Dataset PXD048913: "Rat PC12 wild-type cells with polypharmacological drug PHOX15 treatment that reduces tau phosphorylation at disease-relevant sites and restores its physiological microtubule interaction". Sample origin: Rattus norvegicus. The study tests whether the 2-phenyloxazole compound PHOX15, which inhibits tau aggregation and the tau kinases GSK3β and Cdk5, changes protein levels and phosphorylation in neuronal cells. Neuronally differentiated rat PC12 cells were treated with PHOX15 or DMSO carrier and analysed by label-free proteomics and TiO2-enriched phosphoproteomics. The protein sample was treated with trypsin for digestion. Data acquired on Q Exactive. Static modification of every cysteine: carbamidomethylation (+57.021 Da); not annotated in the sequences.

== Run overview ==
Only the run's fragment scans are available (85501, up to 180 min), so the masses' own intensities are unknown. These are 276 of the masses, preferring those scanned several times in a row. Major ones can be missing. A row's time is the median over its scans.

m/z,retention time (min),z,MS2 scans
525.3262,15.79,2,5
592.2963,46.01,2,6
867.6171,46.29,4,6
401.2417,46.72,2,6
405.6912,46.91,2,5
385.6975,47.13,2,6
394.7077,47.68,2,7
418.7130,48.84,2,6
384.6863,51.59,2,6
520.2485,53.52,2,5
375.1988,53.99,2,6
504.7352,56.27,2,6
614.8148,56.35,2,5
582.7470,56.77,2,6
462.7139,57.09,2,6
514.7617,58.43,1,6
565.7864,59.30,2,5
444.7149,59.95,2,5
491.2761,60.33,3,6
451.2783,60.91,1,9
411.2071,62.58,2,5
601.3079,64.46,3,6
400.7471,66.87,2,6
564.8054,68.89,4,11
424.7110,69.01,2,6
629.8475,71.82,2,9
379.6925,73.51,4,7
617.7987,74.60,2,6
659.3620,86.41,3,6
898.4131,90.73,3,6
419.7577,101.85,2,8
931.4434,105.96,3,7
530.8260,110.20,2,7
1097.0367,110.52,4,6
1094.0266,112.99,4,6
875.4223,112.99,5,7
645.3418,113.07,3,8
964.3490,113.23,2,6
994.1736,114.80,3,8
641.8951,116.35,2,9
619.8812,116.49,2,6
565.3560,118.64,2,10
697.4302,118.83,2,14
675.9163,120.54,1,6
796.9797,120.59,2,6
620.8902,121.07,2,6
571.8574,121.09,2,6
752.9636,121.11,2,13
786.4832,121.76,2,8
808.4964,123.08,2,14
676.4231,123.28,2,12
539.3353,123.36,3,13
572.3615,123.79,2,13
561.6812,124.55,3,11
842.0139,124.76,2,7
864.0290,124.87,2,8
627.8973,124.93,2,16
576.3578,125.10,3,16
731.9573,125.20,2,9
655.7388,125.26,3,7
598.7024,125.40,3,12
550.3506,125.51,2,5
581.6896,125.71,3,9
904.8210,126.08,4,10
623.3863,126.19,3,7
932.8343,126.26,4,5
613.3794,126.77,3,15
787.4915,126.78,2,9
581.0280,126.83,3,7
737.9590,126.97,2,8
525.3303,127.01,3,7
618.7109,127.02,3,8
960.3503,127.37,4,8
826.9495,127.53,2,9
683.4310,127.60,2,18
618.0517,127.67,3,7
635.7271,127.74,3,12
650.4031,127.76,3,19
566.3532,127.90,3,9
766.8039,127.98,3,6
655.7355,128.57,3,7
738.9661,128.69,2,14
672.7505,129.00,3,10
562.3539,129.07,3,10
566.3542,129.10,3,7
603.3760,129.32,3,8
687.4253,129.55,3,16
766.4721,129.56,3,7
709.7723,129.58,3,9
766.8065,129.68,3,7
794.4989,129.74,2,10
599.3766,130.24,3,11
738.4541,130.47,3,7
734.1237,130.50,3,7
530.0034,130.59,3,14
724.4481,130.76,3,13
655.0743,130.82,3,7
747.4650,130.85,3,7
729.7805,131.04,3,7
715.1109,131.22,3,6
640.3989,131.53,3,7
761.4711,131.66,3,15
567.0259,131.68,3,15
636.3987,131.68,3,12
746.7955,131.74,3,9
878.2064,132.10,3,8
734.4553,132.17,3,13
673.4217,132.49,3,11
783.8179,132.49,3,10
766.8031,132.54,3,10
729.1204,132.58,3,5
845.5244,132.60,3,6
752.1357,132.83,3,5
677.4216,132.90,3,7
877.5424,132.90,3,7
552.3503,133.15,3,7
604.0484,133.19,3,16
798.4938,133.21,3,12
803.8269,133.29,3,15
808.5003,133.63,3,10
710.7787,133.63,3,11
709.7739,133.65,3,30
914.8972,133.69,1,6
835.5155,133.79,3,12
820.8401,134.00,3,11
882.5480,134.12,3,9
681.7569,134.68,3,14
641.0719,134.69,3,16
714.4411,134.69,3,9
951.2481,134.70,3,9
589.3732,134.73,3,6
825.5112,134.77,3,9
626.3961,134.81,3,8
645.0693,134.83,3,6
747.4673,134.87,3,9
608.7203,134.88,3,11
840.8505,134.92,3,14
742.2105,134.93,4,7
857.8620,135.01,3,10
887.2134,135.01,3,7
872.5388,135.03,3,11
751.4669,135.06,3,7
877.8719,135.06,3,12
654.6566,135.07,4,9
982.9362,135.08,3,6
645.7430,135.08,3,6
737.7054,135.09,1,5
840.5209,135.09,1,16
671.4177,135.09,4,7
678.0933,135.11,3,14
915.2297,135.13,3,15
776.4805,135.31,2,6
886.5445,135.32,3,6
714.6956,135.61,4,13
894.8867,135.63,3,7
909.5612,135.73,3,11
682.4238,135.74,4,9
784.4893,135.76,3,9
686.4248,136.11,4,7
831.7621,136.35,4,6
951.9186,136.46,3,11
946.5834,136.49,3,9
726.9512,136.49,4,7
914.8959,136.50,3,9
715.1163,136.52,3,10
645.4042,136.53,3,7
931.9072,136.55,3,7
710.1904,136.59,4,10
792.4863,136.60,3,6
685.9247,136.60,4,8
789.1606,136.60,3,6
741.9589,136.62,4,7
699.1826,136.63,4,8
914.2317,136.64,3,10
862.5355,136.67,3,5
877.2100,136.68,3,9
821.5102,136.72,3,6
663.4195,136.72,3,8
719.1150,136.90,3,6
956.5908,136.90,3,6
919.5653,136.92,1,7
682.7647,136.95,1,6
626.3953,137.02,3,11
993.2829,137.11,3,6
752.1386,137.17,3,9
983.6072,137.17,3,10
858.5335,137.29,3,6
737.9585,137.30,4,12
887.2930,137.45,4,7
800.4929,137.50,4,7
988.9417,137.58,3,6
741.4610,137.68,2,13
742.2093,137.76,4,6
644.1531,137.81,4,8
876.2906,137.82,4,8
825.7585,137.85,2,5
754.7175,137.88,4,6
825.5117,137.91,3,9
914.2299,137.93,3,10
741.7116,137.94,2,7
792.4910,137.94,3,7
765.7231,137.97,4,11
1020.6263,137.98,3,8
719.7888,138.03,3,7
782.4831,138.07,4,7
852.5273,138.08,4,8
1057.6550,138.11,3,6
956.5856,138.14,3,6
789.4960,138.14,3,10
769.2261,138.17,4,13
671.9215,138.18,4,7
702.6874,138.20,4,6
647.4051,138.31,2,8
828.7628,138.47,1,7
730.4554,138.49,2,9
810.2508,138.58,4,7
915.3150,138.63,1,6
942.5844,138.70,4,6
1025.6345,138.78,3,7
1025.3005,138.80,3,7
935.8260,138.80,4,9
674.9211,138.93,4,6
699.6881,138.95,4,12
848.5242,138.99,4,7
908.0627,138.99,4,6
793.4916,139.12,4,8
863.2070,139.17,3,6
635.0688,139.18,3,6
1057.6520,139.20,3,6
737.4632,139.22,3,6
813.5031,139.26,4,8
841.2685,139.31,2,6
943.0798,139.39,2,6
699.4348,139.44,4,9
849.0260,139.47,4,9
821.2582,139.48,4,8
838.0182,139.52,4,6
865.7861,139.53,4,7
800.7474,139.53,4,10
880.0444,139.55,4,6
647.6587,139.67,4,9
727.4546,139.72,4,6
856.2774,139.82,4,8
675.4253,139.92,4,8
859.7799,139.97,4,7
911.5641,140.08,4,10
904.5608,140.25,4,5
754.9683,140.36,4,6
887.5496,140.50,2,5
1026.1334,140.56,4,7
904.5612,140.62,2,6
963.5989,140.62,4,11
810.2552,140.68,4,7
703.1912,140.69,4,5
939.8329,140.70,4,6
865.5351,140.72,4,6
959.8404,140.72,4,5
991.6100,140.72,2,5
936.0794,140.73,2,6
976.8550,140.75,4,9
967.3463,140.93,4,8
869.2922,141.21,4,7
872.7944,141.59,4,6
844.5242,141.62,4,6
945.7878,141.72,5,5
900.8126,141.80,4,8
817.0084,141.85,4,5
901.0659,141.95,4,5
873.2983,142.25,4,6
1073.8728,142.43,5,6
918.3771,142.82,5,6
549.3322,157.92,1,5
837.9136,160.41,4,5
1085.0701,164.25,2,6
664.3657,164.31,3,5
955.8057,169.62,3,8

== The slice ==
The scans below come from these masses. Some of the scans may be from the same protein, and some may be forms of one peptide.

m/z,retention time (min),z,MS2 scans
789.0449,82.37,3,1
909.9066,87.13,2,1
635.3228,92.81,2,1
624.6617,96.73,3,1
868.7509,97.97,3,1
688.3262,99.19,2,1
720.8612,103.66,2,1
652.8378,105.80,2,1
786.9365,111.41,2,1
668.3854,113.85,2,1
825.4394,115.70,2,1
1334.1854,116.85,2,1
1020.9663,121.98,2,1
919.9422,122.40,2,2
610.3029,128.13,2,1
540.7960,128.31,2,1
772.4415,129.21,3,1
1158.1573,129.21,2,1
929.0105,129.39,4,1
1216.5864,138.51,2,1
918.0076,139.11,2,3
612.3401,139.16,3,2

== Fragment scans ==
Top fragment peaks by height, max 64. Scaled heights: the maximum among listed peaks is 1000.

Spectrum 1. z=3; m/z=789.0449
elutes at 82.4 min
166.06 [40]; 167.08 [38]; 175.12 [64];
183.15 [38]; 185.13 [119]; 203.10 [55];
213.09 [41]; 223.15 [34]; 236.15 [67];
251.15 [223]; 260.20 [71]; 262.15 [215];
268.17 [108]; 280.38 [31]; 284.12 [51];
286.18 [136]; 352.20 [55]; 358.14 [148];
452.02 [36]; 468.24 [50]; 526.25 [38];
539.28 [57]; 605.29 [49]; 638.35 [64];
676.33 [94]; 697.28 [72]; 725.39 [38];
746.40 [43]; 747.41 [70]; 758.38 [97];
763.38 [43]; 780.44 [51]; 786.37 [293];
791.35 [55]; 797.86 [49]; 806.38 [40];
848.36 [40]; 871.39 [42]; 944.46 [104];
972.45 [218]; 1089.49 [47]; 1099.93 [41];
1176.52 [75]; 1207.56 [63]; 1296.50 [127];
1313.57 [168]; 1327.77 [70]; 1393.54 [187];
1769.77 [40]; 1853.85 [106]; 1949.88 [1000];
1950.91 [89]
Fragment matches: 175.12 -> y1+, 185.13 -> b2+, 262.15 -> y2+, 268.17 -> b3-H2O+, 286.18 -> b3+, 539.28 -> PLEQA internal, 605.29 -> y5+, 638.35 -> PLEQAV internal, 791.35 -> y7+, 797.86 -> y15-NH3++, 806.38 -> y15++, 1089.49 -> y10+, 1176.52 -> y11+, 1313.57 -> y12+, 1853.85 -> y17+, 1950.91 -> y18+
Best match: LATEPLEQAVHSNPSGEEVDSR 99%
Protein: Cysteine--tRNA ligase, cytoplasmic (Cars1, A6HYC6)

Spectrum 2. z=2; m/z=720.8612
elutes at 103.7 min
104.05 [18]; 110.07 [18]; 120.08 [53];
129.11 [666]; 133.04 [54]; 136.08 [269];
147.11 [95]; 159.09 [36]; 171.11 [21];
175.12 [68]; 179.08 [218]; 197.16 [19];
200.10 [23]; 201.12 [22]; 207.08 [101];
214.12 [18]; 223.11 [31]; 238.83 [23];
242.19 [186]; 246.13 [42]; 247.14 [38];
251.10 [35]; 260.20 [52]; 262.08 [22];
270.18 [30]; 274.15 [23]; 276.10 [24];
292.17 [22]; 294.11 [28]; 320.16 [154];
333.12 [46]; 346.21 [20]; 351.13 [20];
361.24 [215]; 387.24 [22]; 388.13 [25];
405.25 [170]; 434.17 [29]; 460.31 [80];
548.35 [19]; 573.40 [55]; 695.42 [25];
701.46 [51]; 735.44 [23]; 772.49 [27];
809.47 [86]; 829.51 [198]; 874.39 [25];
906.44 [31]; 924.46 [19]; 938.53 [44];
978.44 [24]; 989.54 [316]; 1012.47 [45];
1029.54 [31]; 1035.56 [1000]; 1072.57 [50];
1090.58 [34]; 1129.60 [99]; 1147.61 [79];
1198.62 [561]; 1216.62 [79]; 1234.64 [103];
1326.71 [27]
Fragment matches: 133.04 -> imm(C(cam)), 136.08 -> imm(Y), 147.11 -> y1+, 179.08 -> a1+, 207.08 -> b1+, 242.19 -> y2-H2O+, 260.20 -> y2+, 276.10 -> b2-H2O+, 294.11 -> b2+, 333.12 -> b3-H2O+, 351.13 -> b3+, 361.24 -> y3+, 434.17 -> b4-H2O+, 460.31 -> y4+, 573.40 -> y5+, 701.46 -> y6+, 772.49 -> y7+, 829.51 -> y8+, 989.54 -> y9+, 1072.57 -> y10-H2O+, 1090.58 -> y10+, 1129.60 -> y11-H2O+, 1147.61 -> y11+, 1216.62 -> y12-H2O+, 1234.64 -> y12+
Best match: [Carbamyl]-YSGTCGAQLVTLK 85%; none of these 15%
Protein: Lysosome-associated membrane glycoprotein 1 (Lamp1, P14562)

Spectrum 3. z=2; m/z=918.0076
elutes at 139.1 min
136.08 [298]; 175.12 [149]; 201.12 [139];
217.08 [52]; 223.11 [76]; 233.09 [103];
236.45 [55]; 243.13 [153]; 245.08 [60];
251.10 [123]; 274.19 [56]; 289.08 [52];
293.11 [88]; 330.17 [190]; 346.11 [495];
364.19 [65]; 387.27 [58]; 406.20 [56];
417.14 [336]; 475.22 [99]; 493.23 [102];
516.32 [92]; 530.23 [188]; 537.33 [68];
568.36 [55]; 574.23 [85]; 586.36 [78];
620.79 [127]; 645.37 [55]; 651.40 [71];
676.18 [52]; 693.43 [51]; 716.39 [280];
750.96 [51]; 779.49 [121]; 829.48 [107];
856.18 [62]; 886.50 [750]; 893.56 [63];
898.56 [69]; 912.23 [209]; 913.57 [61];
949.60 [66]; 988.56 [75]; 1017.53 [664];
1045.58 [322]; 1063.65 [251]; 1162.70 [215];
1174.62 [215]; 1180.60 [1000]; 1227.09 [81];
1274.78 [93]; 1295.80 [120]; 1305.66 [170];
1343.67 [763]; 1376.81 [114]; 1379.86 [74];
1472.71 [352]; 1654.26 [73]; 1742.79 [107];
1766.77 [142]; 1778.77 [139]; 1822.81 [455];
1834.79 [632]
Fragment matches: 175.12 -> y1+, 217.08 -> a2+, 245.08 -> b2+, 574.23 -> b5+, 779.49 -> y6+, 949.60 -> y8+, 1063.65 -> y9+, 1162.70 -> y10+, 1376.81 -> y12+
Best match: DETLDVVNGLLQHILR 90%
Protein: 7-methylguanosine phosphate-specific 5'-nucleotidase (Nt5c3b, Q6AYP7)
Probable co-eluting peptide: YSLEYYMGLAEELVR, charge 2, m/z 918.45; its peaks: 251.10 -> b2+, 274.19 -> y2+, 364.19 -> b3+, 387.27 -> y3+, 493.23 -> b4+, 516.32 -> y4+, 716.39 -> y6+, 829.48 -> y7+, 886.50 -> y8+, 1017.53 -> y9+, 1180.60 -> y10+, 1343.67 -> y11+, 1472.71 -> y12+

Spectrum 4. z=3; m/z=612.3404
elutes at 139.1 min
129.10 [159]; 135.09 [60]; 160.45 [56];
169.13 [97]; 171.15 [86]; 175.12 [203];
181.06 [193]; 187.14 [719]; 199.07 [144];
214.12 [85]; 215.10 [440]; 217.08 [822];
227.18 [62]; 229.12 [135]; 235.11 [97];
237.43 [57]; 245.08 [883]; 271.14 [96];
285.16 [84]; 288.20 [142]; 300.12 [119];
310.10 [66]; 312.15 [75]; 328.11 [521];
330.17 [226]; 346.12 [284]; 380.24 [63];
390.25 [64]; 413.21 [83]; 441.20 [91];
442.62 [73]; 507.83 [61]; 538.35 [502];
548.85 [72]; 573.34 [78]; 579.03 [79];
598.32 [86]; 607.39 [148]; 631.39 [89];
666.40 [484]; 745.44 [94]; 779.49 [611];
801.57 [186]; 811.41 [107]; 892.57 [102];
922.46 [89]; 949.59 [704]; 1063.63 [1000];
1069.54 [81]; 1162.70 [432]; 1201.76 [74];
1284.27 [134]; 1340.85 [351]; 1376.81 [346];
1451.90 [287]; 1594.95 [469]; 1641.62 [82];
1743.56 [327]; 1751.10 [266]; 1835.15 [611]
The same neutral mass as scan 3, at another charge and at about the same time. Shared peaks include scan 3's b2+, y1+, y6+, y8+, y9+, y10+ and y12+.
Fragment matches: 175.12 -> y1+, 214.12 -> VN internal, 215.10 -> DV internal, 217.08 -> a2+, 227.18 -> LL internal, 229.12 -> LD internal, 245.08 -> b2+, 271.14 -> VNG internal, 285.16 -> NGL internal, 288.20 -> y2+, 312.15 -> TLD-H2O internal, 328.11 -> b3-H2O+, 330.17 -> TLD internal, 346.12 -> b3+, 390.25 -> y6++, 441.20 -> b4-H2O+, 538.35 -> y4+, 573.34 -> y10-NH3++, 631.39 -> y11++, 666.40 -> y5+, 745.44 -> y13++, 779.49 -> y6+, 892.57 -> y7+, 949.59 -> y8+, 1063.63 -> y9+, 1162.70 -> y10+, 1376.81 -> y12+
Best match: DETLDVVNGLLQHILR 99%
Protein: 7-methylguanosine phosphate-specific 5'-nucleotidase (Nt5c3b, Q6AYP7)

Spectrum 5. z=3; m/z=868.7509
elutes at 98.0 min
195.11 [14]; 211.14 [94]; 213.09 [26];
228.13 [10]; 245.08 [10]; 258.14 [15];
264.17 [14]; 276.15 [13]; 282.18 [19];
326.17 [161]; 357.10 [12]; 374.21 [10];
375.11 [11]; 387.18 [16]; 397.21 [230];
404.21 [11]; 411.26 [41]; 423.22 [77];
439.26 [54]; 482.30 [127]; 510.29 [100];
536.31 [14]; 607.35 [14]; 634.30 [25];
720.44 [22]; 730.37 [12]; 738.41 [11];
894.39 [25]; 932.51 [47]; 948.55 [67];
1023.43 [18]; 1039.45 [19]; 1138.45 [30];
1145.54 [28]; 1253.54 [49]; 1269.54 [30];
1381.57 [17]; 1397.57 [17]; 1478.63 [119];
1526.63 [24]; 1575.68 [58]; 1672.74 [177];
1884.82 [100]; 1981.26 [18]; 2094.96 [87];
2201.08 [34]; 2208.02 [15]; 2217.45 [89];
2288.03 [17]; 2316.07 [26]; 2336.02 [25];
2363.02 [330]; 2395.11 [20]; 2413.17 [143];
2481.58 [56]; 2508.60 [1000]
Fragment matches: 258.14 -> y2-H2O+, 264.17 -> b3-H2O+, 276.15 -> y2+, 282.18 -> b3+, 326.17 -> PLD internal, 387.18 -> y3-NH3+, 397.21 -> b4+, 404.21 -> y3+, 423.22 -> PIPD internal, 439.26 -> PLDI internal, 482.30 -> a5+, 510.29 -> b5+, 536.31 -> PLDIP internal, 607.35 -> b6+, 634.30 -> y5+, 720.44 -> b7+, 894.39 -> y7+, 932.51 -> b9+, 1023.43 -> y8+, 1138.45 -> y9+, 1381.57 -> y11+, 1478.63 -> y12+, 1575.68 -> y13+, 1672.74 -> y14+, 1884.82 -> y16+, 2094.96 -> y18+, 2208.02 -> y19+
Best match: APLDIPIPDPPPKDDEMETEQEK 99%
Protein: Proteasome activator complex subunit 2 (Psme2, Q63798)

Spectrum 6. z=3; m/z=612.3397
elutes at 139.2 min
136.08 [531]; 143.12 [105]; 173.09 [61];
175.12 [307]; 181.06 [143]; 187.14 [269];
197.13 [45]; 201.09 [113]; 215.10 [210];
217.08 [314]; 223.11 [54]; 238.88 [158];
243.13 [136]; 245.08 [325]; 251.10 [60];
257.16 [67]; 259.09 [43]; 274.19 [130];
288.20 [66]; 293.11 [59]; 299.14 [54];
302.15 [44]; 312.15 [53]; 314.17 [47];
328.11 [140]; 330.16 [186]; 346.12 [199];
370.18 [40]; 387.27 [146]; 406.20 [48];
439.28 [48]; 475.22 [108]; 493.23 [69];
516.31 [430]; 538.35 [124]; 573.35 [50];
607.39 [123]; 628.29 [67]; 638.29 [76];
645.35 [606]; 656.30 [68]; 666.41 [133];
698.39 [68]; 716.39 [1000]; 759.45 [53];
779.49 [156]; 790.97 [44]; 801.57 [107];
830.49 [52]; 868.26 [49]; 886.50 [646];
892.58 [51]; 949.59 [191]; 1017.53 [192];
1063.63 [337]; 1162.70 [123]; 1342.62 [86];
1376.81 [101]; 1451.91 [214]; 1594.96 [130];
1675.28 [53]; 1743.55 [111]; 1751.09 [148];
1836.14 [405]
Same precursor as scan 4 and at about the same time. Recurring here: scan 4's y4+, y5+, y6+, y7+, y8+, y9+, y10+ and y12+.
Fragment matches: 175.12 -> y1+, 217.08 -> a2+, 245.08 -> b2+, 288.20 -> y2+, 312.15 -> TLD-H2O internal, 314.17 -> DVV internal, 328.11 -> b3-H2O+, 330.16 -> TLD internal, 346.12 -> b3+, 538.35 -> y4+, 573.35 -> y10-NH3++, 666.41 -> y5+, 779.49 -> y6+, 892.58 -> y7+, 949.59 -> y8+, 1063.63 -> y9+, 1162.70 -> y10+, 1376.81 -> y12+
Best match: DETLDVVNGLLQHILR 99%
Protein: 7-methylguanosine phosphate-specific 5'-nucleotidase (Nt5c3b, Q6AYP7)
Probable co-eluting peptide: YSLEYYMGLAEELVR, charge 3, m/z 612.64; its peaks: 251.10 -> b2+, 274.19 -> y2+, 387.27 -> y3+, 493.23 -> b4+, 516.31 -> y4+, 645.35 -> y5+, 656.30 -> b5+, 716.39 -> y6+, 886.50 -> y8+

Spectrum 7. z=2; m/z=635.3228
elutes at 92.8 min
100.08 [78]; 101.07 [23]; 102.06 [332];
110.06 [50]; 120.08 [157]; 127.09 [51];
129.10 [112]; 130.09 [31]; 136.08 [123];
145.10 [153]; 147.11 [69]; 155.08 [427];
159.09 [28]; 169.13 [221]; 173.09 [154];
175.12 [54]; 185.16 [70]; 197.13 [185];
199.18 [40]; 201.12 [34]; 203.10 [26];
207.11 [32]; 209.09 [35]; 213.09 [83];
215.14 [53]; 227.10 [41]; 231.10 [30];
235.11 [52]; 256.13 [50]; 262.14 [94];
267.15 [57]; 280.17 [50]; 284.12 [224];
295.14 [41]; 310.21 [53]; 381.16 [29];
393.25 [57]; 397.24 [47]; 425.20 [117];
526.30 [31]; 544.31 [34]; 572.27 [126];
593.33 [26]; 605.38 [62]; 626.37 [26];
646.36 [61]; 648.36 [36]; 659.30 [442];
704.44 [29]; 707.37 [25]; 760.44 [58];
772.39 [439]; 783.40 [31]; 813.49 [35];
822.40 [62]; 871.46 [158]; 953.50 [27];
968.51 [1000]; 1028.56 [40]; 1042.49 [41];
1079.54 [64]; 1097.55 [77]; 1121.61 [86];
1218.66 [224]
Fragment matches: 102.06 -> imm(E), 120.08 -> imm(F), 129.10 -> y1-H2O+, 130.09 -> y1-NH3+, 136.08 -> imm(Y), 145.10 -> a2+, 147.11 -> y1+, 155.08 -> b2-H2O+, 169.13 -> PV-CO internal, 173.09 -> b2+, 197.13 -> PV internal, 201.12 -> IS internal, 203.10 -> TE-CO internal, 207.11 -> SF-CO internal, 209.09 -> EP-H2O internal, 213.09 -> TE-H2O internal, 227.10 -> EP internal, 231.10 -> TE internal, 235.11 -> SF internal, 262.14 -> y2+, 284.12 -> b3-H2O+, 310.21 -> PVI internal, 397.24 -> PVIS internal, 425.20 -> y3+, 544.31 -> PVISF internal, 572.27 -> y4+, 593.33 -> b6-H2O+, 659.30 -> y5+, 707.37 -> PVISFY internal, 772.39 -> y6+, 871.46 -> y7+, 968.51 -> y8+, 1079.54 -> y9-H2O+, 1097.55 -> y9+
Best match: ATEPVISFYDK 99%
Protein: Adenylate kinase isoenzyme 1 (Ak1, P39069)

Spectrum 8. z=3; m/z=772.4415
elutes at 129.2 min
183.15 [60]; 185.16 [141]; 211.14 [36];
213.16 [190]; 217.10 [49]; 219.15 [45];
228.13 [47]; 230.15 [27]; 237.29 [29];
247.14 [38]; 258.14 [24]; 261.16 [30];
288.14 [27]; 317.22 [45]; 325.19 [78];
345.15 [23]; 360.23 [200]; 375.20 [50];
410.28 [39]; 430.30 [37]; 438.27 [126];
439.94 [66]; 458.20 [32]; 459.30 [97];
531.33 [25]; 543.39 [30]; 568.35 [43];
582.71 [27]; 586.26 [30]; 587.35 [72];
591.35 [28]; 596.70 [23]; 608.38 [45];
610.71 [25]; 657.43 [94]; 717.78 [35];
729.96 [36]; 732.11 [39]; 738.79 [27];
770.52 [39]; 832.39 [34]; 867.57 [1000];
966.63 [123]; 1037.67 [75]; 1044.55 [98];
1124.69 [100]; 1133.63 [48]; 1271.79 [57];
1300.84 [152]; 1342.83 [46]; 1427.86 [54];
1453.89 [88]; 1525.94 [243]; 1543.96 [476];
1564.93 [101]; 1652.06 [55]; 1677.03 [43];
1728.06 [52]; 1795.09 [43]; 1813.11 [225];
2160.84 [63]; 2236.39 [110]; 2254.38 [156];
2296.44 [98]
Fragment matches: 183.15 -> PL-CO internal, 185.16 -> a2+, 211.14 -> PL internal, 213.16 -> b2+, 219.15 -> FV-CO internal, 228.13 -> VQ internal, 247.14 -> FV internal, 258.14 -> SAV internal, 261.16 -> IF internal, 317.22 -> y3+, 325.19 -> PLN internal, 360.23 -> b3+, 375.20 -> FVQ internal, 430.30 -> y4+, 438.27 -> PLNL internal, 459.30 -> b4+, 543.39 -> y5+, 587.35 -> b5+, 608.38 -> PLNLIG internal, 657.43 -> y6+, 770.52 -> y7+, 867.57 -> y8+, 966.63 -> y9+, 1037.67 -> y10+, 1044.55 -> b11+, 1124.69 -> y11+, 1271.79 -> y12+
Best match: VIFVQGGGTGQFSAVPLNLIGLK 99%
Protein: Phosphoserine aminotransferase (Psat1, A0A0G2KAC0)

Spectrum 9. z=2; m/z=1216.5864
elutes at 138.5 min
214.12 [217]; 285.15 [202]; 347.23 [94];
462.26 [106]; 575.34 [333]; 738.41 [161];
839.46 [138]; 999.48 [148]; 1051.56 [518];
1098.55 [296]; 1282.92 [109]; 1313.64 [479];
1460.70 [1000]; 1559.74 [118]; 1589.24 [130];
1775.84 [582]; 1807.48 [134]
Fragment matches: 214.12 -> b2+, 285.15 -> b3+, 347.23 -> y3+, 462.26 -> y4+, 575.34 -> y5+, 738.41 -> y6+, 839.46 -> y7+, 999.48 -> y8+, 1098.55 -> y9+, 1313.64 -> y11+, 1460.70 -> y12+, 1775.84 -> y15+
Best match: VNAEGSVDTVFSQVCTYLDSLK 99%
Protein: Adenylate kinase isoenzyme 1 (Ak1, P39069)

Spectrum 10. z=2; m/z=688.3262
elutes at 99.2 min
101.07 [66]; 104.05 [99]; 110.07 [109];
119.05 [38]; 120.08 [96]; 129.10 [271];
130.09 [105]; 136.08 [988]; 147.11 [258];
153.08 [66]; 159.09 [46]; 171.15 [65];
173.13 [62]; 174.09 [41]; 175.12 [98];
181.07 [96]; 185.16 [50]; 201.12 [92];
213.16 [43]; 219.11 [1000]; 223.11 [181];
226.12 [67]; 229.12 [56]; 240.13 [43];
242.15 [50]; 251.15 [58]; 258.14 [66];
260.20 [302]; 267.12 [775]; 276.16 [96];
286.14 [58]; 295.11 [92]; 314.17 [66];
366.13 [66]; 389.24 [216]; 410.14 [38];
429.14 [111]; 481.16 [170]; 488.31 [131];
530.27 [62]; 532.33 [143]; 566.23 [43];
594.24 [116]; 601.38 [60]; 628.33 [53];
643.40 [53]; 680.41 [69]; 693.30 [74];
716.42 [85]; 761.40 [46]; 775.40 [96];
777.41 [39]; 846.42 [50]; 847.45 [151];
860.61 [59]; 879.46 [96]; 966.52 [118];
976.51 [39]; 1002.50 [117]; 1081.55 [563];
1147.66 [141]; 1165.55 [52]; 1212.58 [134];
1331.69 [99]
Fragment matches: 104.05 -> imm(M), 129.10 -> y1-H2O+, 130.09 -> y1-NH3+, 136.08 -> imm(Y), 147.11 -> y1+, 185.16 -> IV-CO internal, 201.12 -> DI-CO internal, 213.16 -> IV internal, 229.12 -> DI internal, 258.14 -> y2-H2O+, 267.12 -> a2+, 276.16 -> y2+, 295.11 -> b2+, 366.13 -> DSY internal, 389.24 -> y3+, 410.14 -> b3+, 481.16 -> DSYD internal, 488.31 -> y4+, 716.42 -> y6+, 966.52 -> y8+, 1081.55 -> y9+, 1212.58 -> y10+
Best match: YMDSYDIVLEK 99%
Protein: 7-methylguanosine phosphate-specific 5'-nucleotidase (Nt5c3b, Q6AYP7)

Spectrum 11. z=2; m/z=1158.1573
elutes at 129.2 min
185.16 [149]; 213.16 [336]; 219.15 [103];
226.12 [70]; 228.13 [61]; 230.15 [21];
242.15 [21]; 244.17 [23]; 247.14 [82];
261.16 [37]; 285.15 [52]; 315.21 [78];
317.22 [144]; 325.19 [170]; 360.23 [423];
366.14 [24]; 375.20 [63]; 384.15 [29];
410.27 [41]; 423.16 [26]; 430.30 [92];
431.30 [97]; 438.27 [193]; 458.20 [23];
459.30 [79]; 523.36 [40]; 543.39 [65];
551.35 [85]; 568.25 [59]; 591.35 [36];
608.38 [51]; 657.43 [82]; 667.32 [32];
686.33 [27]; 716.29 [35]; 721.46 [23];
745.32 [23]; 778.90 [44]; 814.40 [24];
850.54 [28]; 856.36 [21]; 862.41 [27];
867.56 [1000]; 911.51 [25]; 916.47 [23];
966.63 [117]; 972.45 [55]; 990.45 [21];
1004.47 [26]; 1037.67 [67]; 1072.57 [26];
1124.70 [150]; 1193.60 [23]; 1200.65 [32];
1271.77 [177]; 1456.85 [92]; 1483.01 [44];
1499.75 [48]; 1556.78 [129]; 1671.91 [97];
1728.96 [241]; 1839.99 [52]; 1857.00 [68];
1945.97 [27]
Same neutral mass as scan 8, at another charge and at about the same time. Shared peaks include scan 8's y4+, y5+, y6+, y8+, y9+, y10+, y11+ and y12+.
Fragment matches: 185.16 -> a2+, 213.16 -> b2+, 219.15 -> FV-CO internal, 228.13 -> VQ internal, 247.14 -> FV internal, 261.16 -> IF internal, 285.15 -> VQG internal, 317.22 -> y3+, 325.19 -> PLN internal, 360.23 -> b3+, 375.20 -> FVQ internal, 430.30 -> y4+, 438.27 -> PLNL internal, 459.30 -> b4+, 543.39 -> y5+, 551.35 -> PLNLI internal, 657.43 -> y6+, 850.54 -> y8-NH3+, 867.56 -> y8+, 966.63 -> y9+, 1037.67 -> y10+, 1124.70 -> y11+, 1271.77 -> y12+, 1456.85 -> y14+, 1728.96 -> y18+, 1839.99 -> y19-NH3+
Best match: VIFVQGGGTGQFSAVPLNLIGLK 99%
Protein: Phosphoserine aminotransferase (Psat1, A0A0G2KAC0)

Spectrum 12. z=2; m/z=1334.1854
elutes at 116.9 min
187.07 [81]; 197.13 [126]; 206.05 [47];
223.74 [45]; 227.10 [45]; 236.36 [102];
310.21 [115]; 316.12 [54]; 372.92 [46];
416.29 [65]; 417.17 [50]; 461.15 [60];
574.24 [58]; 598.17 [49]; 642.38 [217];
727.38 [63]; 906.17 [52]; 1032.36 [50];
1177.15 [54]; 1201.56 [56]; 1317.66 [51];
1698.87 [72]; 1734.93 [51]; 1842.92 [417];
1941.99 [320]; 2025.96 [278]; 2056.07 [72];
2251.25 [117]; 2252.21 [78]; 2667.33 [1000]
Fragment matches: 187.07 -> b2+, 197.13 -> PV internal, 310.21 -> PVI internal, 316.12 -> b3+, 416.29 -> y4+, 417.17 -> b4+, 642.38 -> y6+, 1698.87 -> y15+, 1842.92 -> y17+, 1941.99 -> y18+, 2025.96 -> b19+, 2251.25 -> y21+
Best match: GEETPVIVGSALCALEQRDPELGVK 90%
Protein: Elongation factor Tu, mitochondrial (Tufm, P85834)

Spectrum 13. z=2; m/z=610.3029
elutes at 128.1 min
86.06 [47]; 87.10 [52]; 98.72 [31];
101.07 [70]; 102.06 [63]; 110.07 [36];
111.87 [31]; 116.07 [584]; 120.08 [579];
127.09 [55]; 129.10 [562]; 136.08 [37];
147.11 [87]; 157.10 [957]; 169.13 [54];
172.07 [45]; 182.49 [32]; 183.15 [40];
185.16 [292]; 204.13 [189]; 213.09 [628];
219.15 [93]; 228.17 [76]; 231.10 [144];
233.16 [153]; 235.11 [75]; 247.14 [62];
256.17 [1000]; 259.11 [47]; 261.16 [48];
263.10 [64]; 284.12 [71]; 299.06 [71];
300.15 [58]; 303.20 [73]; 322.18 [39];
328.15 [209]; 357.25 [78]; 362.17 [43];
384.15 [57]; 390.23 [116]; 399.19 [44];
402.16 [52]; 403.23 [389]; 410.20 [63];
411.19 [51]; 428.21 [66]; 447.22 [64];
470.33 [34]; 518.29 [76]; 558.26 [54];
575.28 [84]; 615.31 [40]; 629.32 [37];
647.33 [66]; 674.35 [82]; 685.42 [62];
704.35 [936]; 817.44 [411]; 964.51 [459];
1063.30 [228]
Fragment matches: 101.07 -> a1+, 116.07 -> y1+, 120.08 -> imm(F), 213.09 -> y2-H2O+, 231.10 -> y2+, 284.12 -> APD internal, 300.15 -> ALD internal, 328.15 -> y3+, 362.17 -> DFV internal, 399.19 -> y4+, 410.20 -> b4-H2O+, 411.19 -> b4-NH3+, 428.21 -> b4+, 447.22 -> ALDF internal, 558.26 -> b5-NH3+, 575.28 -> b5+, 674.35 -> b6+
Best match: QALDFVFAPDP 99%
Protein: Aspartate beta-hydroxylase domain containing 1 (Asphd1, D3ZWE1)

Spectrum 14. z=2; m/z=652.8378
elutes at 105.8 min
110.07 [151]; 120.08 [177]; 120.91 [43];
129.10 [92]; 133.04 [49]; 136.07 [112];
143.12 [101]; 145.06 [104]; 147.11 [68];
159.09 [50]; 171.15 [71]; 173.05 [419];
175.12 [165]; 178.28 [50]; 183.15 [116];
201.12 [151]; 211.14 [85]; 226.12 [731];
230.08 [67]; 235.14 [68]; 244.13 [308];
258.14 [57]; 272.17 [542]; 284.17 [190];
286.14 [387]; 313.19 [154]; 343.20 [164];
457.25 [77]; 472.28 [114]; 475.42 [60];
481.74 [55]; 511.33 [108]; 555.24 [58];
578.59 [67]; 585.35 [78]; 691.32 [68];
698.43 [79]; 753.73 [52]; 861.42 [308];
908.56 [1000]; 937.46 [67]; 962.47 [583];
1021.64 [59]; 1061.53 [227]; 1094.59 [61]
Fragment matches: 110.07 -> imm(H), 120.08 -> imm(F), 129.10 -> y1-H2O+, 145.06 -> b1+, 147.11 -> y1+, 201.12 -> VT internal, 226.12 -> b2-H2O+, 244.13 -> b2+, 258.14 -> VTG internal, 284.17 -> y2+, 343.20 -> b3+, 481.74 -> y8++, 691.32 -> y5+, 861.42 -> y7+, 962.47 -> y8+, 1061.53 -> y9+
Best match: [Carbamyl]-TVVTGIEMFHK 85%; none of these 15%
Protein: Elongation factor Tu, mitochondrial (Tufm, P85834)

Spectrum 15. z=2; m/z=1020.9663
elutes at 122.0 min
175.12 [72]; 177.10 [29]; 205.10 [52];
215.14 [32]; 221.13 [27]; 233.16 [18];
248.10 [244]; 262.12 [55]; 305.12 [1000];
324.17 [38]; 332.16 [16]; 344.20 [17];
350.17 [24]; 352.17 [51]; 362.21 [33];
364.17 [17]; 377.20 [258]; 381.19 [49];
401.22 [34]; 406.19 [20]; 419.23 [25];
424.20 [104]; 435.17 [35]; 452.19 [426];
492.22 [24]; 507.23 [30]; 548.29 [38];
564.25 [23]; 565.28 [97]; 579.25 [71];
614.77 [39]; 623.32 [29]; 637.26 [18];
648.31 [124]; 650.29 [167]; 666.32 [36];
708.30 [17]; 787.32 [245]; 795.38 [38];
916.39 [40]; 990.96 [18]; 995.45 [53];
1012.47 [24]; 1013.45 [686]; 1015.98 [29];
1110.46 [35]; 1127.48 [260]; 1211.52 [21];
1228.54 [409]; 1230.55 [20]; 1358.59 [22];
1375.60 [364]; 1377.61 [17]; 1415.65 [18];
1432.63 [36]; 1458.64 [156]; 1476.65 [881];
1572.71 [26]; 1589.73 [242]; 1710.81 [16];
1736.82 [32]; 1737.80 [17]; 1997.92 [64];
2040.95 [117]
Fragment matches: 175.12 -> y1+, 177.10 -> FG-CO internal, 205.10 -> FG internal, 215.14 -> IT internal, 248.10 -> b2+, 305.12 -> b3+, 332.16 -> TFT-H2O internal, 344.20 -> FIT-H2O internal, 350.17 -> TFT internal, 352.17 -> FGF internal, 362.21 -> FIT internal, 377.20 -> y3+, 419.23 -> GFIT internal, 424.20 -> a4+, 452.19 -> b4+, 492.22 -> y4+, 507.23 -> y9++, 564.25 -> y10++, 565.28 -> b5+, 579.25 -> y5+, 614.77 -> y11++, 637.26 -> PEHASD internal, 648.31 -> b6-H2O+, 650.29 -> y6+, 666.32 -> b6+, 916.39 -> y8+, 1013.45 -> y9+, 1110.46 -> y10-NH3+, 1127.48 -> y10+, 1228.54 -> y11+, 1375.60 -> y12+, 1458.64 -> y13-H2O+, 1476.65 -> y13+, 1572.71 -> y14-NH3+, 1589.73 -> y14+, 1736.82 -> y15+
Best match: [Carbamyl]-GFGFITFTNPEHASDAMR 90%
Protein: RNA binding motif protein 3 (Rbm3, A0A8I5ZVH4)

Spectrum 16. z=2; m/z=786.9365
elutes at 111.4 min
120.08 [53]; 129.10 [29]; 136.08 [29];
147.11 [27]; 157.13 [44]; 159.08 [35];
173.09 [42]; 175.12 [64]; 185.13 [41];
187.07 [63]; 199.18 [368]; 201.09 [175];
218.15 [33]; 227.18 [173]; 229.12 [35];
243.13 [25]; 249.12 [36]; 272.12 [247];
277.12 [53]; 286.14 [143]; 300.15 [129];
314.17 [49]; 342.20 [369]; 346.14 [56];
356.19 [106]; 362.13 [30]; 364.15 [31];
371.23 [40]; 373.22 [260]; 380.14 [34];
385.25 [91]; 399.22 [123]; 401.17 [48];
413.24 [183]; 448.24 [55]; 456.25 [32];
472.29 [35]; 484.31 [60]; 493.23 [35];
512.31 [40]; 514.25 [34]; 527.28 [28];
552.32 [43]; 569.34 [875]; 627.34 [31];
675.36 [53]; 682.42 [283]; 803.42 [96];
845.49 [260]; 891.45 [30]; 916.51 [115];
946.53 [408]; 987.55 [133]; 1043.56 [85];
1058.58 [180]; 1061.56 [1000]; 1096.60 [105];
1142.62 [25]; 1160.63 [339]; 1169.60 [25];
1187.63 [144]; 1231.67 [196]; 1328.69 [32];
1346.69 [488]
Fragment matches: 136.08 -> imm(Y), 159.08 -> DA-CO internal, 175.12 -> y1+, 187.07 -> DA internal, 199.18 -> a2+, 227.18 -> b2+, 229.12 -> LD internal, 286.14 -> DAV internal, 300.15 -> LDA internal, 342.20 -> b3+, 356.19 -> y3-NH3+, 362.13 -> DTY-H2O internal, 373.22 -> y3+, 380.14 -> DTY internal, 399.22 -> LDAV internal, 401.17 -> DAVD internal, 413.24 -> b4+, 472.29 -> y4+, 484.31 -> a5+, 493.23 -> DTYI internal, 512.31 -> b5+, 552.32 -> y5-NH3+, 569.34 -> y5+, 627.34 -> b6+, 682.42 -> y6+, 845.49 -> y7+, 891.45 -> b8+, 946.53 -> y8+, 1043.56 -> y9-H2O+, 1061.56 -> y9+, 1142.62 -> y10-H2O+, 1160.63 -> y10+, 1231.67 -> y11+, 1328.69 -> y12-H2O+, 1346.69 -> y12+
Best match: LLDAVDTYIPVPTR 99%
Protein: Elongation factor Tu, mitochondrial (Tufm, P85834)

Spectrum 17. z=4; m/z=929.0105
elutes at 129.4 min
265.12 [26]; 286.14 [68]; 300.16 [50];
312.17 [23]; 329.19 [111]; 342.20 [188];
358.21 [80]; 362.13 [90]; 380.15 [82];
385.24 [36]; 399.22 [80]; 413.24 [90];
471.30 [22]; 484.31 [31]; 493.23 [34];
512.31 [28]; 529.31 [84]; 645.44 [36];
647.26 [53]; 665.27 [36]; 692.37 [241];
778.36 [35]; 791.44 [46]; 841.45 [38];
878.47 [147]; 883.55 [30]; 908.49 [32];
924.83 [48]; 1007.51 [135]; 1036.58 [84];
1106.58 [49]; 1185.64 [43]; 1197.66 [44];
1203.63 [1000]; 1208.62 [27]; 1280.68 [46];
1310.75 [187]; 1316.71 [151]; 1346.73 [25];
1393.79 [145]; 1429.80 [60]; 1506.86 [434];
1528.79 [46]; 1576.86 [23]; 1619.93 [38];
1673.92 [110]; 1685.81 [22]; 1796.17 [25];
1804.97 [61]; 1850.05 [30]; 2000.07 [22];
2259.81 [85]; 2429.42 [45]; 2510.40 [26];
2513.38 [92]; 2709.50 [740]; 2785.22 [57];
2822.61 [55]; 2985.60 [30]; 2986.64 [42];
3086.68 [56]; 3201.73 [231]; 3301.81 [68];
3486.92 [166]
Relative to scan 16, this peptide measures about 2140.15 Da heavier. The peaks in common include that scan's b3+, b4+ and b5+. Shifted by that mass: scan 16's y3+ to 2513.38 (y22+ here), y5+ to 2709.50 (y24+ here), y6+ to 2822.61 (y25+ here), y7+ to 2985.60 (y26+ here), y8+ to 3086.68 (y27+ here).
Fragment matches: 265.12 -> TY internal, 286.14 -> DAV internal, 300.16 -> LDA internal, 312.17 -> y3-NH3+, 329.19 -> y3+, 342.20 -> b3+, 358.21 -> PFL internal, 362.13 -> DTY-H2O internal, 380.15 -> DTY internal, 385.24 -> a4+, 399.22 -> LDAV internal, 413.24 -> b4+, 484.31 -> a5+, 493.23 -> DTYI internal, 512.31 -> b5+, 529.31 -> y5+, 692.37 -> y6+, 791.44 -> y7+, 878.47 -> y8+, 1007.51 -> y9+, 1106.58 -> y10+, 1185.64 -> y11-H2O+, 1203.63 -> y11+, 1316.71 -> y12+, 1346.73 -> y24-NH3++, 1429.80 -> y13+, 1576.86 -> y14+, 1673.92 -> y15+, 2510.40 -> b22+, 2513.38 -> y22+, 2709.50 -> y24+, 2822.61 -> y25+, 2985.60 -> y26+, 3086.68 -> y27+, 3201.73 -> y28+
Best match: LLDAVDTYIPVPTRDLEKPFLLPVESVYSIPGR 99%
Protein: Elongation factor Tu, mitochondrial (Tufm, P85834)

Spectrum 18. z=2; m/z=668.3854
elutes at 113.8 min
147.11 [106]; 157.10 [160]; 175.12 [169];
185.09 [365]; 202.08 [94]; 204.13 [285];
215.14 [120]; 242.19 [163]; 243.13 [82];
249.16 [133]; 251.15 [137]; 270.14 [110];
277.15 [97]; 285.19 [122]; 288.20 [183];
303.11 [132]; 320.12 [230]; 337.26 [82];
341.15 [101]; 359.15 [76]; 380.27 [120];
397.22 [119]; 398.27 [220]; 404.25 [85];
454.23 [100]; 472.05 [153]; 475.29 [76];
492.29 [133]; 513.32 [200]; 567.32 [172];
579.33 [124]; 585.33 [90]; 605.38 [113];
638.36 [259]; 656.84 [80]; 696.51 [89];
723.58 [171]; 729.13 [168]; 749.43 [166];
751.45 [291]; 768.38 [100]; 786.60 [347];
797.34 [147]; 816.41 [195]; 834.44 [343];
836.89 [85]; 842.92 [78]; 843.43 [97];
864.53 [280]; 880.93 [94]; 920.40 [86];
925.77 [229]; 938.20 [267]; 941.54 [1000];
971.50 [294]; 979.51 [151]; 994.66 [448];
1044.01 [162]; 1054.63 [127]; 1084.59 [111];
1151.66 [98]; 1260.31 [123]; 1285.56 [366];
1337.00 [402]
Fragment matches: 157.10 -> a2+, 185.09 -> b2+, 243.13 -> y2-NH3+, 341.15 -> b4-H2O+, 359.15 -> b4+, 397.22 -> y3+, 454.23 -> b5-H2O+, 492.29 -> y4-H2O+, 567.32 -> y5+, 585.33 -> b6+, 638.36 -> y6+, 751.45 -> y7+, 864.53 -> y8+, 1151.66 -> y11+
Best match: SPSSLLIAGLHLQ 99%
Protein: Fam91a1 protein (Fam91a1, B2RYP3)

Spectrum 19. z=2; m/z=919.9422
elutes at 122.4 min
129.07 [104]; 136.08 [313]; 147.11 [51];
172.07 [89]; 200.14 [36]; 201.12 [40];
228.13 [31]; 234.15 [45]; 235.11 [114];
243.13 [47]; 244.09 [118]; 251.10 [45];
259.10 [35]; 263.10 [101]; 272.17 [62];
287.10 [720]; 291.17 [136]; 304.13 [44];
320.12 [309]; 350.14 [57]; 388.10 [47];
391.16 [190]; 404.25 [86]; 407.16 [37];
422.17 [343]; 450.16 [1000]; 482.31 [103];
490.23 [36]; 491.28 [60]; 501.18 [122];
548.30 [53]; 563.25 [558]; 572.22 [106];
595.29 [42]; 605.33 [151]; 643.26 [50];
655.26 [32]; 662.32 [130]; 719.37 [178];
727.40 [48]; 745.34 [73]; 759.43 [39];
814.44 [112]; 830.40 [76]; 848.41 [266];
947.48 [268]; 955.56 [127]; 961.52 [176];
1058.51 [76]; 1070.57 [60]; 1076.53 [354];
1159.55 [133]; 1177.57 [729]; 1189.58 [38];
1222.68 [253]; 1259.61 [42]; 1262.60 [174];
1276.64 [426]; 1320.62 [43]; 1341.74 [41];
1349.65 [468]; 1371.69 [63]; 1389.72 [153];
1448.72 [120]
Fragment matches: 228.13 -> GAV internal, 235.11 -> a2+, 263.10 -> b2+, 272.17 -> y2+, 320.12 -> b3+, 350.14 -> DFS internal, 391.16 -> b4+, 407.16 -> DFSG internal, 482.31 -> y4+, 490.23 -> b5+, 727.40 -> y7+, 814.44 -> y8+, 961.52 -> y9+, 1076.53 -> y10+, 1262.60 -> y11+, 1349.65 -> y12+, 1448.72 -> y13+
Best match: DFGAVSWDFSGSTPLPR 99%
Protein: Aspartate beta-hydroxylase domain containing 1 (Asphd1, D3ZWE1)

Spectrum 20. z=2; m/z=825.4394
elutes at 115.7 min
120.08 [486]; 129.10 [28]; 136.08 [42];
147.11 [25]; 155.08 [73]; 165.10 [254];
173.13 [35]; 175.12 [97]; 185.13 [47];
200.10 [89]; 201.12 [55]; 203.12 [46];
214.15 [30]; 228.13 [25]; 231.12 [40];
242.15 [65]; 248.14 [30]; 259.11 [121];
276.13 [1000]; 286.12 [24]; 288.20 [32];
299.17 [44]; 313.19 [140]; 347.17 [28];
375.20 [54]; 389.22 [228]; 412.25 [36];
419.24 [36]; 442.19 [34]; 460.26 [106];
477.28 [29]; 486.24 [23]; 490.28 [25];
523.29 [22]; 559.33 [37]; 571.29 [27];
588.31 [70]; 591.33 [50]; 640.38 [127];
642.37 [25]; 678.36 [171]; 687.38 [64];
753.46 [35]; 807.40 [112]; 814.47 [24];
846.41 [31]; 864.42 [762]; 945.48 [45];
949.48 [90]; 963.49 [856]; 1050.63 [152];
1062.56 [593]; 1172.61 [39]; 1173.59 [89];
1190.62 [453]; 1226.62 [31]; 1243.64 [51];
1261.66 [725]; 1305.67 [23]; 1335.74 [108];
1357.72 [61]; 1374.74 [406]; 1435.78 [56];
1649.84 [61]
Fragment matches: 120.08 -> imm(F), 175.12 -> y1+, 185.13 -> IA internal, 200.10 -> AQ internal, 214.15 -> QI-CO internal, 228.13 -> QV internal, 242.15 -> QI internal, 248.14 -> a2+, 259.11 -> b2-NH3+, 276.13 -> b2+, 288.20 -> y2+, 299.17 -> AQV internal, 313.19 -> QIA internal, 389.22 -> b3+, 412.25 -> IAQV internal, 419.24 -> y3+, 460.26 -> b4+, 490.28 -> y4+, 571.29 -> b5-NH3+, 588.31 -> b5+, 591.33 -> y5+, 678.36 -> y6+, 687.38 -> b6+, 807.40 -> y7+, 846.41 -> y8-H2O+, 864.42 -> y8+, 945.48 -> y9-H2O+, 963.49 -> y9+, 1062.56 -> y10+, 1172.61 -> y11-H2O+, 1173.59 -> y11-NH3+, 1190.62 -> y11+, 1243.64 -> y12-H2O+, 1261.66 -> y12+, 1357.72 -> y13-NH3+, 1374.74 -> y13+
Best match: FQIAQVVGESTAMLR 99%
Protein: 7-methylguanosine phosphate-specific 5'-nucleotidase (Nt5c3b, Q6AYP7)
Probable co-eluting peptide: TVIPGMPTVIPPGLTR, charge 2, m/z 824.98; its peaks: 201.12 -> b2+, 640.38 -> y6+, 753.46 -> y7+, 1050.63 -> y10+, 1335.74 -> y13+

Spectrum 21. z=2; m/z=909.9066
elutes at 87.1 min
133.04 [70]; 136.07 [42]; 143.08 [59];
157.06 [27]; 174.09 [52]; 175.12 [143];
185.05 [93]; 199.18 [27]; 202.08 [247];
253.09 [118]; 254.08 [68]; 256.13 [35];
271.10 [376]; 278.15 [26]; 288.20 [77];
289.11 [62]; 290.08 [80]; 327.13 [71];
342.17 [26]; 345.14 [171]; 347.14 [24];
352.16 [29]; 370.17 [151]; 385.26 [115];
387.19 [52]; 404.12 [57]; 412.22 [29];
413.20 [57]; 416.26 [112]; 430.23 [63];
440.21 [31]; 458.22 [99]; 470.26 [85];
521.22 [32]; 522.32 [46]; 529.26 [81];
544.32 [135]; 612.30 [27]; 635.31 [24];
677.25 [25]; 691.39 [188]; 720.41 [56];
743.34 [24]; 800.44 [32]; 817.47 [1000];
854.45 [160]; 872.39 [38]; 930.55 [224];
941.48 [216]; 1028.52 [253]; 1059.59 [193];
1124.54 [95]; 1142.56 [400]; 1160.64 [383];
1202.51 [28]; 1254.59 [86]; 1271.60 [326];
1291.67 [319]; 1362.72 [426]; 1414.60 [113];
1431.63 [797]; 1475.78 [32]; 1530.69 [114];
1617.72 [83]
Fragment matches: 133.04 -> imm(C(cam)), 136.07 -> imm(Y), 174.09 -> a2+, 175.12 -> y1+, 185.05 -> b2-NH3+, 202.08 -> b2+, 271.10 -> b3-H2O+, 288.20 -> y2+, 289.11 -> b3+, 290.08 -> CE internal, 347.14 -> SVC internal, 370.17 -> b4-H2O+, 404.12 -> CEN internal, 416.26 -> y3+, 544.32 -> y4+, 677.25 -> b6+, 691.39 -> y5+, 854.45 -> y6+, 941.48 -> y7+, 1028.52 -> y8+, 1124.54 -> y9-H2O+, 1142.56 -> y9+, 1271.60 -> y10+, 1414.60 -> y11-NH3+, 1431.63 -> y11+, 1530.69 -> y12+, 1617.72 -> y13+
Best match: NSSVCENSSYFQQLR 99%
Protein: 7-methylguanosine phosphate-specific 5'-nucleotidase (Nt5c3b, Q6AYP7)
Probable co-eluting peptide: AASDIAMTELPPTHPIR, charge 2, m/z 910.47; its peaks: 143.08 -> b2+, 345.14 -> b4+, 385.26 -> y3+, 458.22 -> b5+, 522.32 -> y4+, 529.26 -> b6+, 720.41 -> y6+, 817.47 -> y7+, 930.55 -> y8+, 1059.59 -> y9+, 1160.64 -> y10+, 1291.67 -> y11+, 1362.72 -> y12+

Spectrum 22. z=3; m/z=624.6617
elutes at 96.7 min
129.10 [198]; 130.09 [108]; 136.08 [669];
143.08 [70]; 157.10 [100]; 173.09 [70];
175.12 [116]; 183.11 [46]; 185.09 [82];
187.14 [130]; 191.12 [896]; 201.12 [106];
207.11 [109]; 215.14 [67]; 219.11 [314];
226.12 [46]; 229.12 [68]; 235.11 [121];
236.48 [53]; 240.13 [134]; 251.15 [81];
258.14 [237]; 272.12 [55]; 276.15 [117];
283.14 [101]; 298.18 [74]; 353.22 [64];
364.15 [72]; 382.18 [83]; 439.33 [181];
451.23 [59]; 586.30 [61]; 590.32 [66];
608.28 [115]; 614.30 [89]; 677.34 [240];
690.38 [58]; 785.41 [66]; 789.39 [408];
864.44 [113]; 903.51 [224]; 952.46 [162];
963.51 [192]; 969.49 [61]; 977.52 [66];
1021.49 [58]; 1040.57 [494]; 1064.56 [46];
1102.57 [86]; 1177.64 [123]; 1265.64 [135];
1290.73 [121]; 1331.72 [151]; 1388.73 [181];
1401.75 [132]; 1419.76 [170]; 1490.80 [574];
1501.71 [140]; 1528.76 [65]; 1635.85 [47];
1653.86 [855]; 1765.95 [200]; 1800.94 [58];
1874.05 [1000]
Fragment matches: 129.10 -> y1-H2O+, 130.09 -> y1-NH3+, 136.08 -> imm(Y), 183.11 -> IS-H2O internal, 191.12 -> a2+, 201.12 -> IS internal, 207.11 -> YA-CO internal, 219.11 -> b2+, 235.11 -> YA internal, 251.15 -> LH internal, 258.14 -> y2-H2O+, 276.15 -> y2+, 364.15 -> YAE internal, 382.18 -> b3+, 451.23 -> AELH internal, 590.32 -> y5+, 677.34 -> y6+, 903.51 -> y8+, 1040.57 -> y9+, 1177.64 -> y10+, 1290.73 -> y11+, 1401.75 -> y12-H2O+, 1419.76 -> y12+, 1490.80 -> y13+, 1635.85 -> y14-H2O+, 1653.86 -> y14+, 1800.94 -> y15+
Best match: AFYAELHHIISSNLEK 99%
Protein: Proteasome activator complex subunit 2 (Psme2, Q63798)

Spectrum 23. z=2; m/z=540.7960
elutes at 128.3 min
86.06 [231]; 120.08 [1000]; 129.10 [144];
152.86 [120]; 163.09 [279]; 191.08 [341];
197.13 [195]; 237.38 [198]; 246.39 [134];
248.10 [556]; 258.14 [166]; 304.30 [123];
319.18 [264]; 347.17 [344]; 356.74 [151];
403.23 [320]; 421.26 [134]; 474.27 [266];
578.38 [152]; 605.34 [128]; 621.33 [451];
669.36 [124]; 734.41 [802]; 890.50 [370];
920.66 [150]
Fragment matches: 120.08 -> imm(F), 129.10 -> y1-H2O+, 163.09 -> a1+, 191.08 -> b1+, 248.10 -> b2+, 258.14 -> y2-NH3+, 319.18 -> a3+, 347.17 -> b3+, 403.23 -> y4+, 474.27 -> y5+, 621.33 -> y6+, 734.41 -> y7+, 890.50 -> y9+
Best match: [Carbamyl]-FGVIFAGAQK 85%; none of these 15%
Protein: Phosphoserine aminotransferase (Psat1, A0A0G2KAC0)

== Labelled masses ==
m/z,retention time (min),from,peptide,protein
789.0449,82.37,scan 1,LATEPLEQAVHSNPSGEEVDSR,Cars1
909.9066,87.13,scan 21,NSSVCENSSYFQQLR,Nt5c3b
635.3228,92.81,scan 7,ATEPVISFYDK,Ak1
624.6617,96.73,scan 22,AFYAELHHIISSNLEK,Psme2
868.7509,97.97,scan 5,APLDIPIPDPPPKDDEMETEQEK,Psme2
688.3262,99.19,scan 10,YMDSYDIVLEK,Nt5c3b
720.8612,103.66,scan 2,[Carbamyl]-YSGTCGAQLVTLK,Lamp1
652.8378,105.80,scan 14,[Carbamyl]-TVVTGIEMFHK,Tufm
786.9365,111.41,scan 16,LLDAVDTYIPVPTR,Tufm
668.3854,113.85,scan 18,SPSSLLIAGLHLQ,Fam91a1
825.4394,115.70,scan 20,FQIAQVVGESTAMLR,Nt5c3b
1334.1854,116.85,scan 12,GEETPVIVGSALCALEQRDPELGVK,Tufm
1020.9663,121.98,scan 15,[Carbamyl]-GFGFITFTNPEHASDAMR,Rbm3
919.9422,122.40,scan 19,DFGAVSWDFSGSTPLPR,Asphd1
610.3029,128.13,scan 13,QALDFVFAPDP,Asphd1
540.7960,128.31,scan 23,[Carbamyl]-FGVIFAGAQK,Psat1
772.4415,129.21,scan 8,VIFVQGGGTGQFSAVPLNLIGLK,Psat1
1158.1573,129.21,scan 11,VIFVQGGGTGQFSAVPLNLIGLK,Psat1
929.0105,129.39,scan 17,LLDAVDTYIPVPTRDLEKPFLLPVESVYSIPGR,Tufm
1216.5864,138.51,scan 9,VNAEGSVDTVFSQVCTYLDSLK,Ak1
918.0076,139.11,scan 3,DETLDVVNGLLQHILR,Nt5c3b
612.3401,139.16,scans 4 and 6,DETLDVVNGLLQHILR,Nt5c3b

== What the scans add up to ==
- Scans 3, 4, 6, 10, 20 and 21: 4 peptides of 7-methylguanosine phosphate-specific 5'-nucleotidase (Nt5c3b, Q6AYP7). These scans cover residues 121-135, 206-220 and 264-290 of its 300 residues.
- Scans 5 and 22: 2 peptides of Proteasome activator complex subunit 2 (Psme2, Q63798). These scans cover residues 62-84 and 210-225 of its 238 residues.
- Scans 7 and 9: 2 peptides of Adenylate kinase isoenzyme 1 (Ak1, P39069). These scans cover residues 156-166 and 173-194 of its 194 residues.
- Scans 8, 11 and 23: 2 peptides of Phosphoserine aminotransferase (Psat1, A0A0G2KAC0). These scans cover residues 72-94 and 191-200 of its 370 residues.
- Scans 12, 14, 16 and 17: 4 peptides of Elongation factor Tu, mitochondrial (Tufm, P85834). These scans cover residues 210-234, 239-271 and 301-311 of its 452 residues.
- Scans 13 and 19: 2 peptides of Aspartate beta-hydroxylase domain containing 1 (Asphd1, D3ZWE1). These scans cover residues 193-209 and 350-360 of its 360 residues.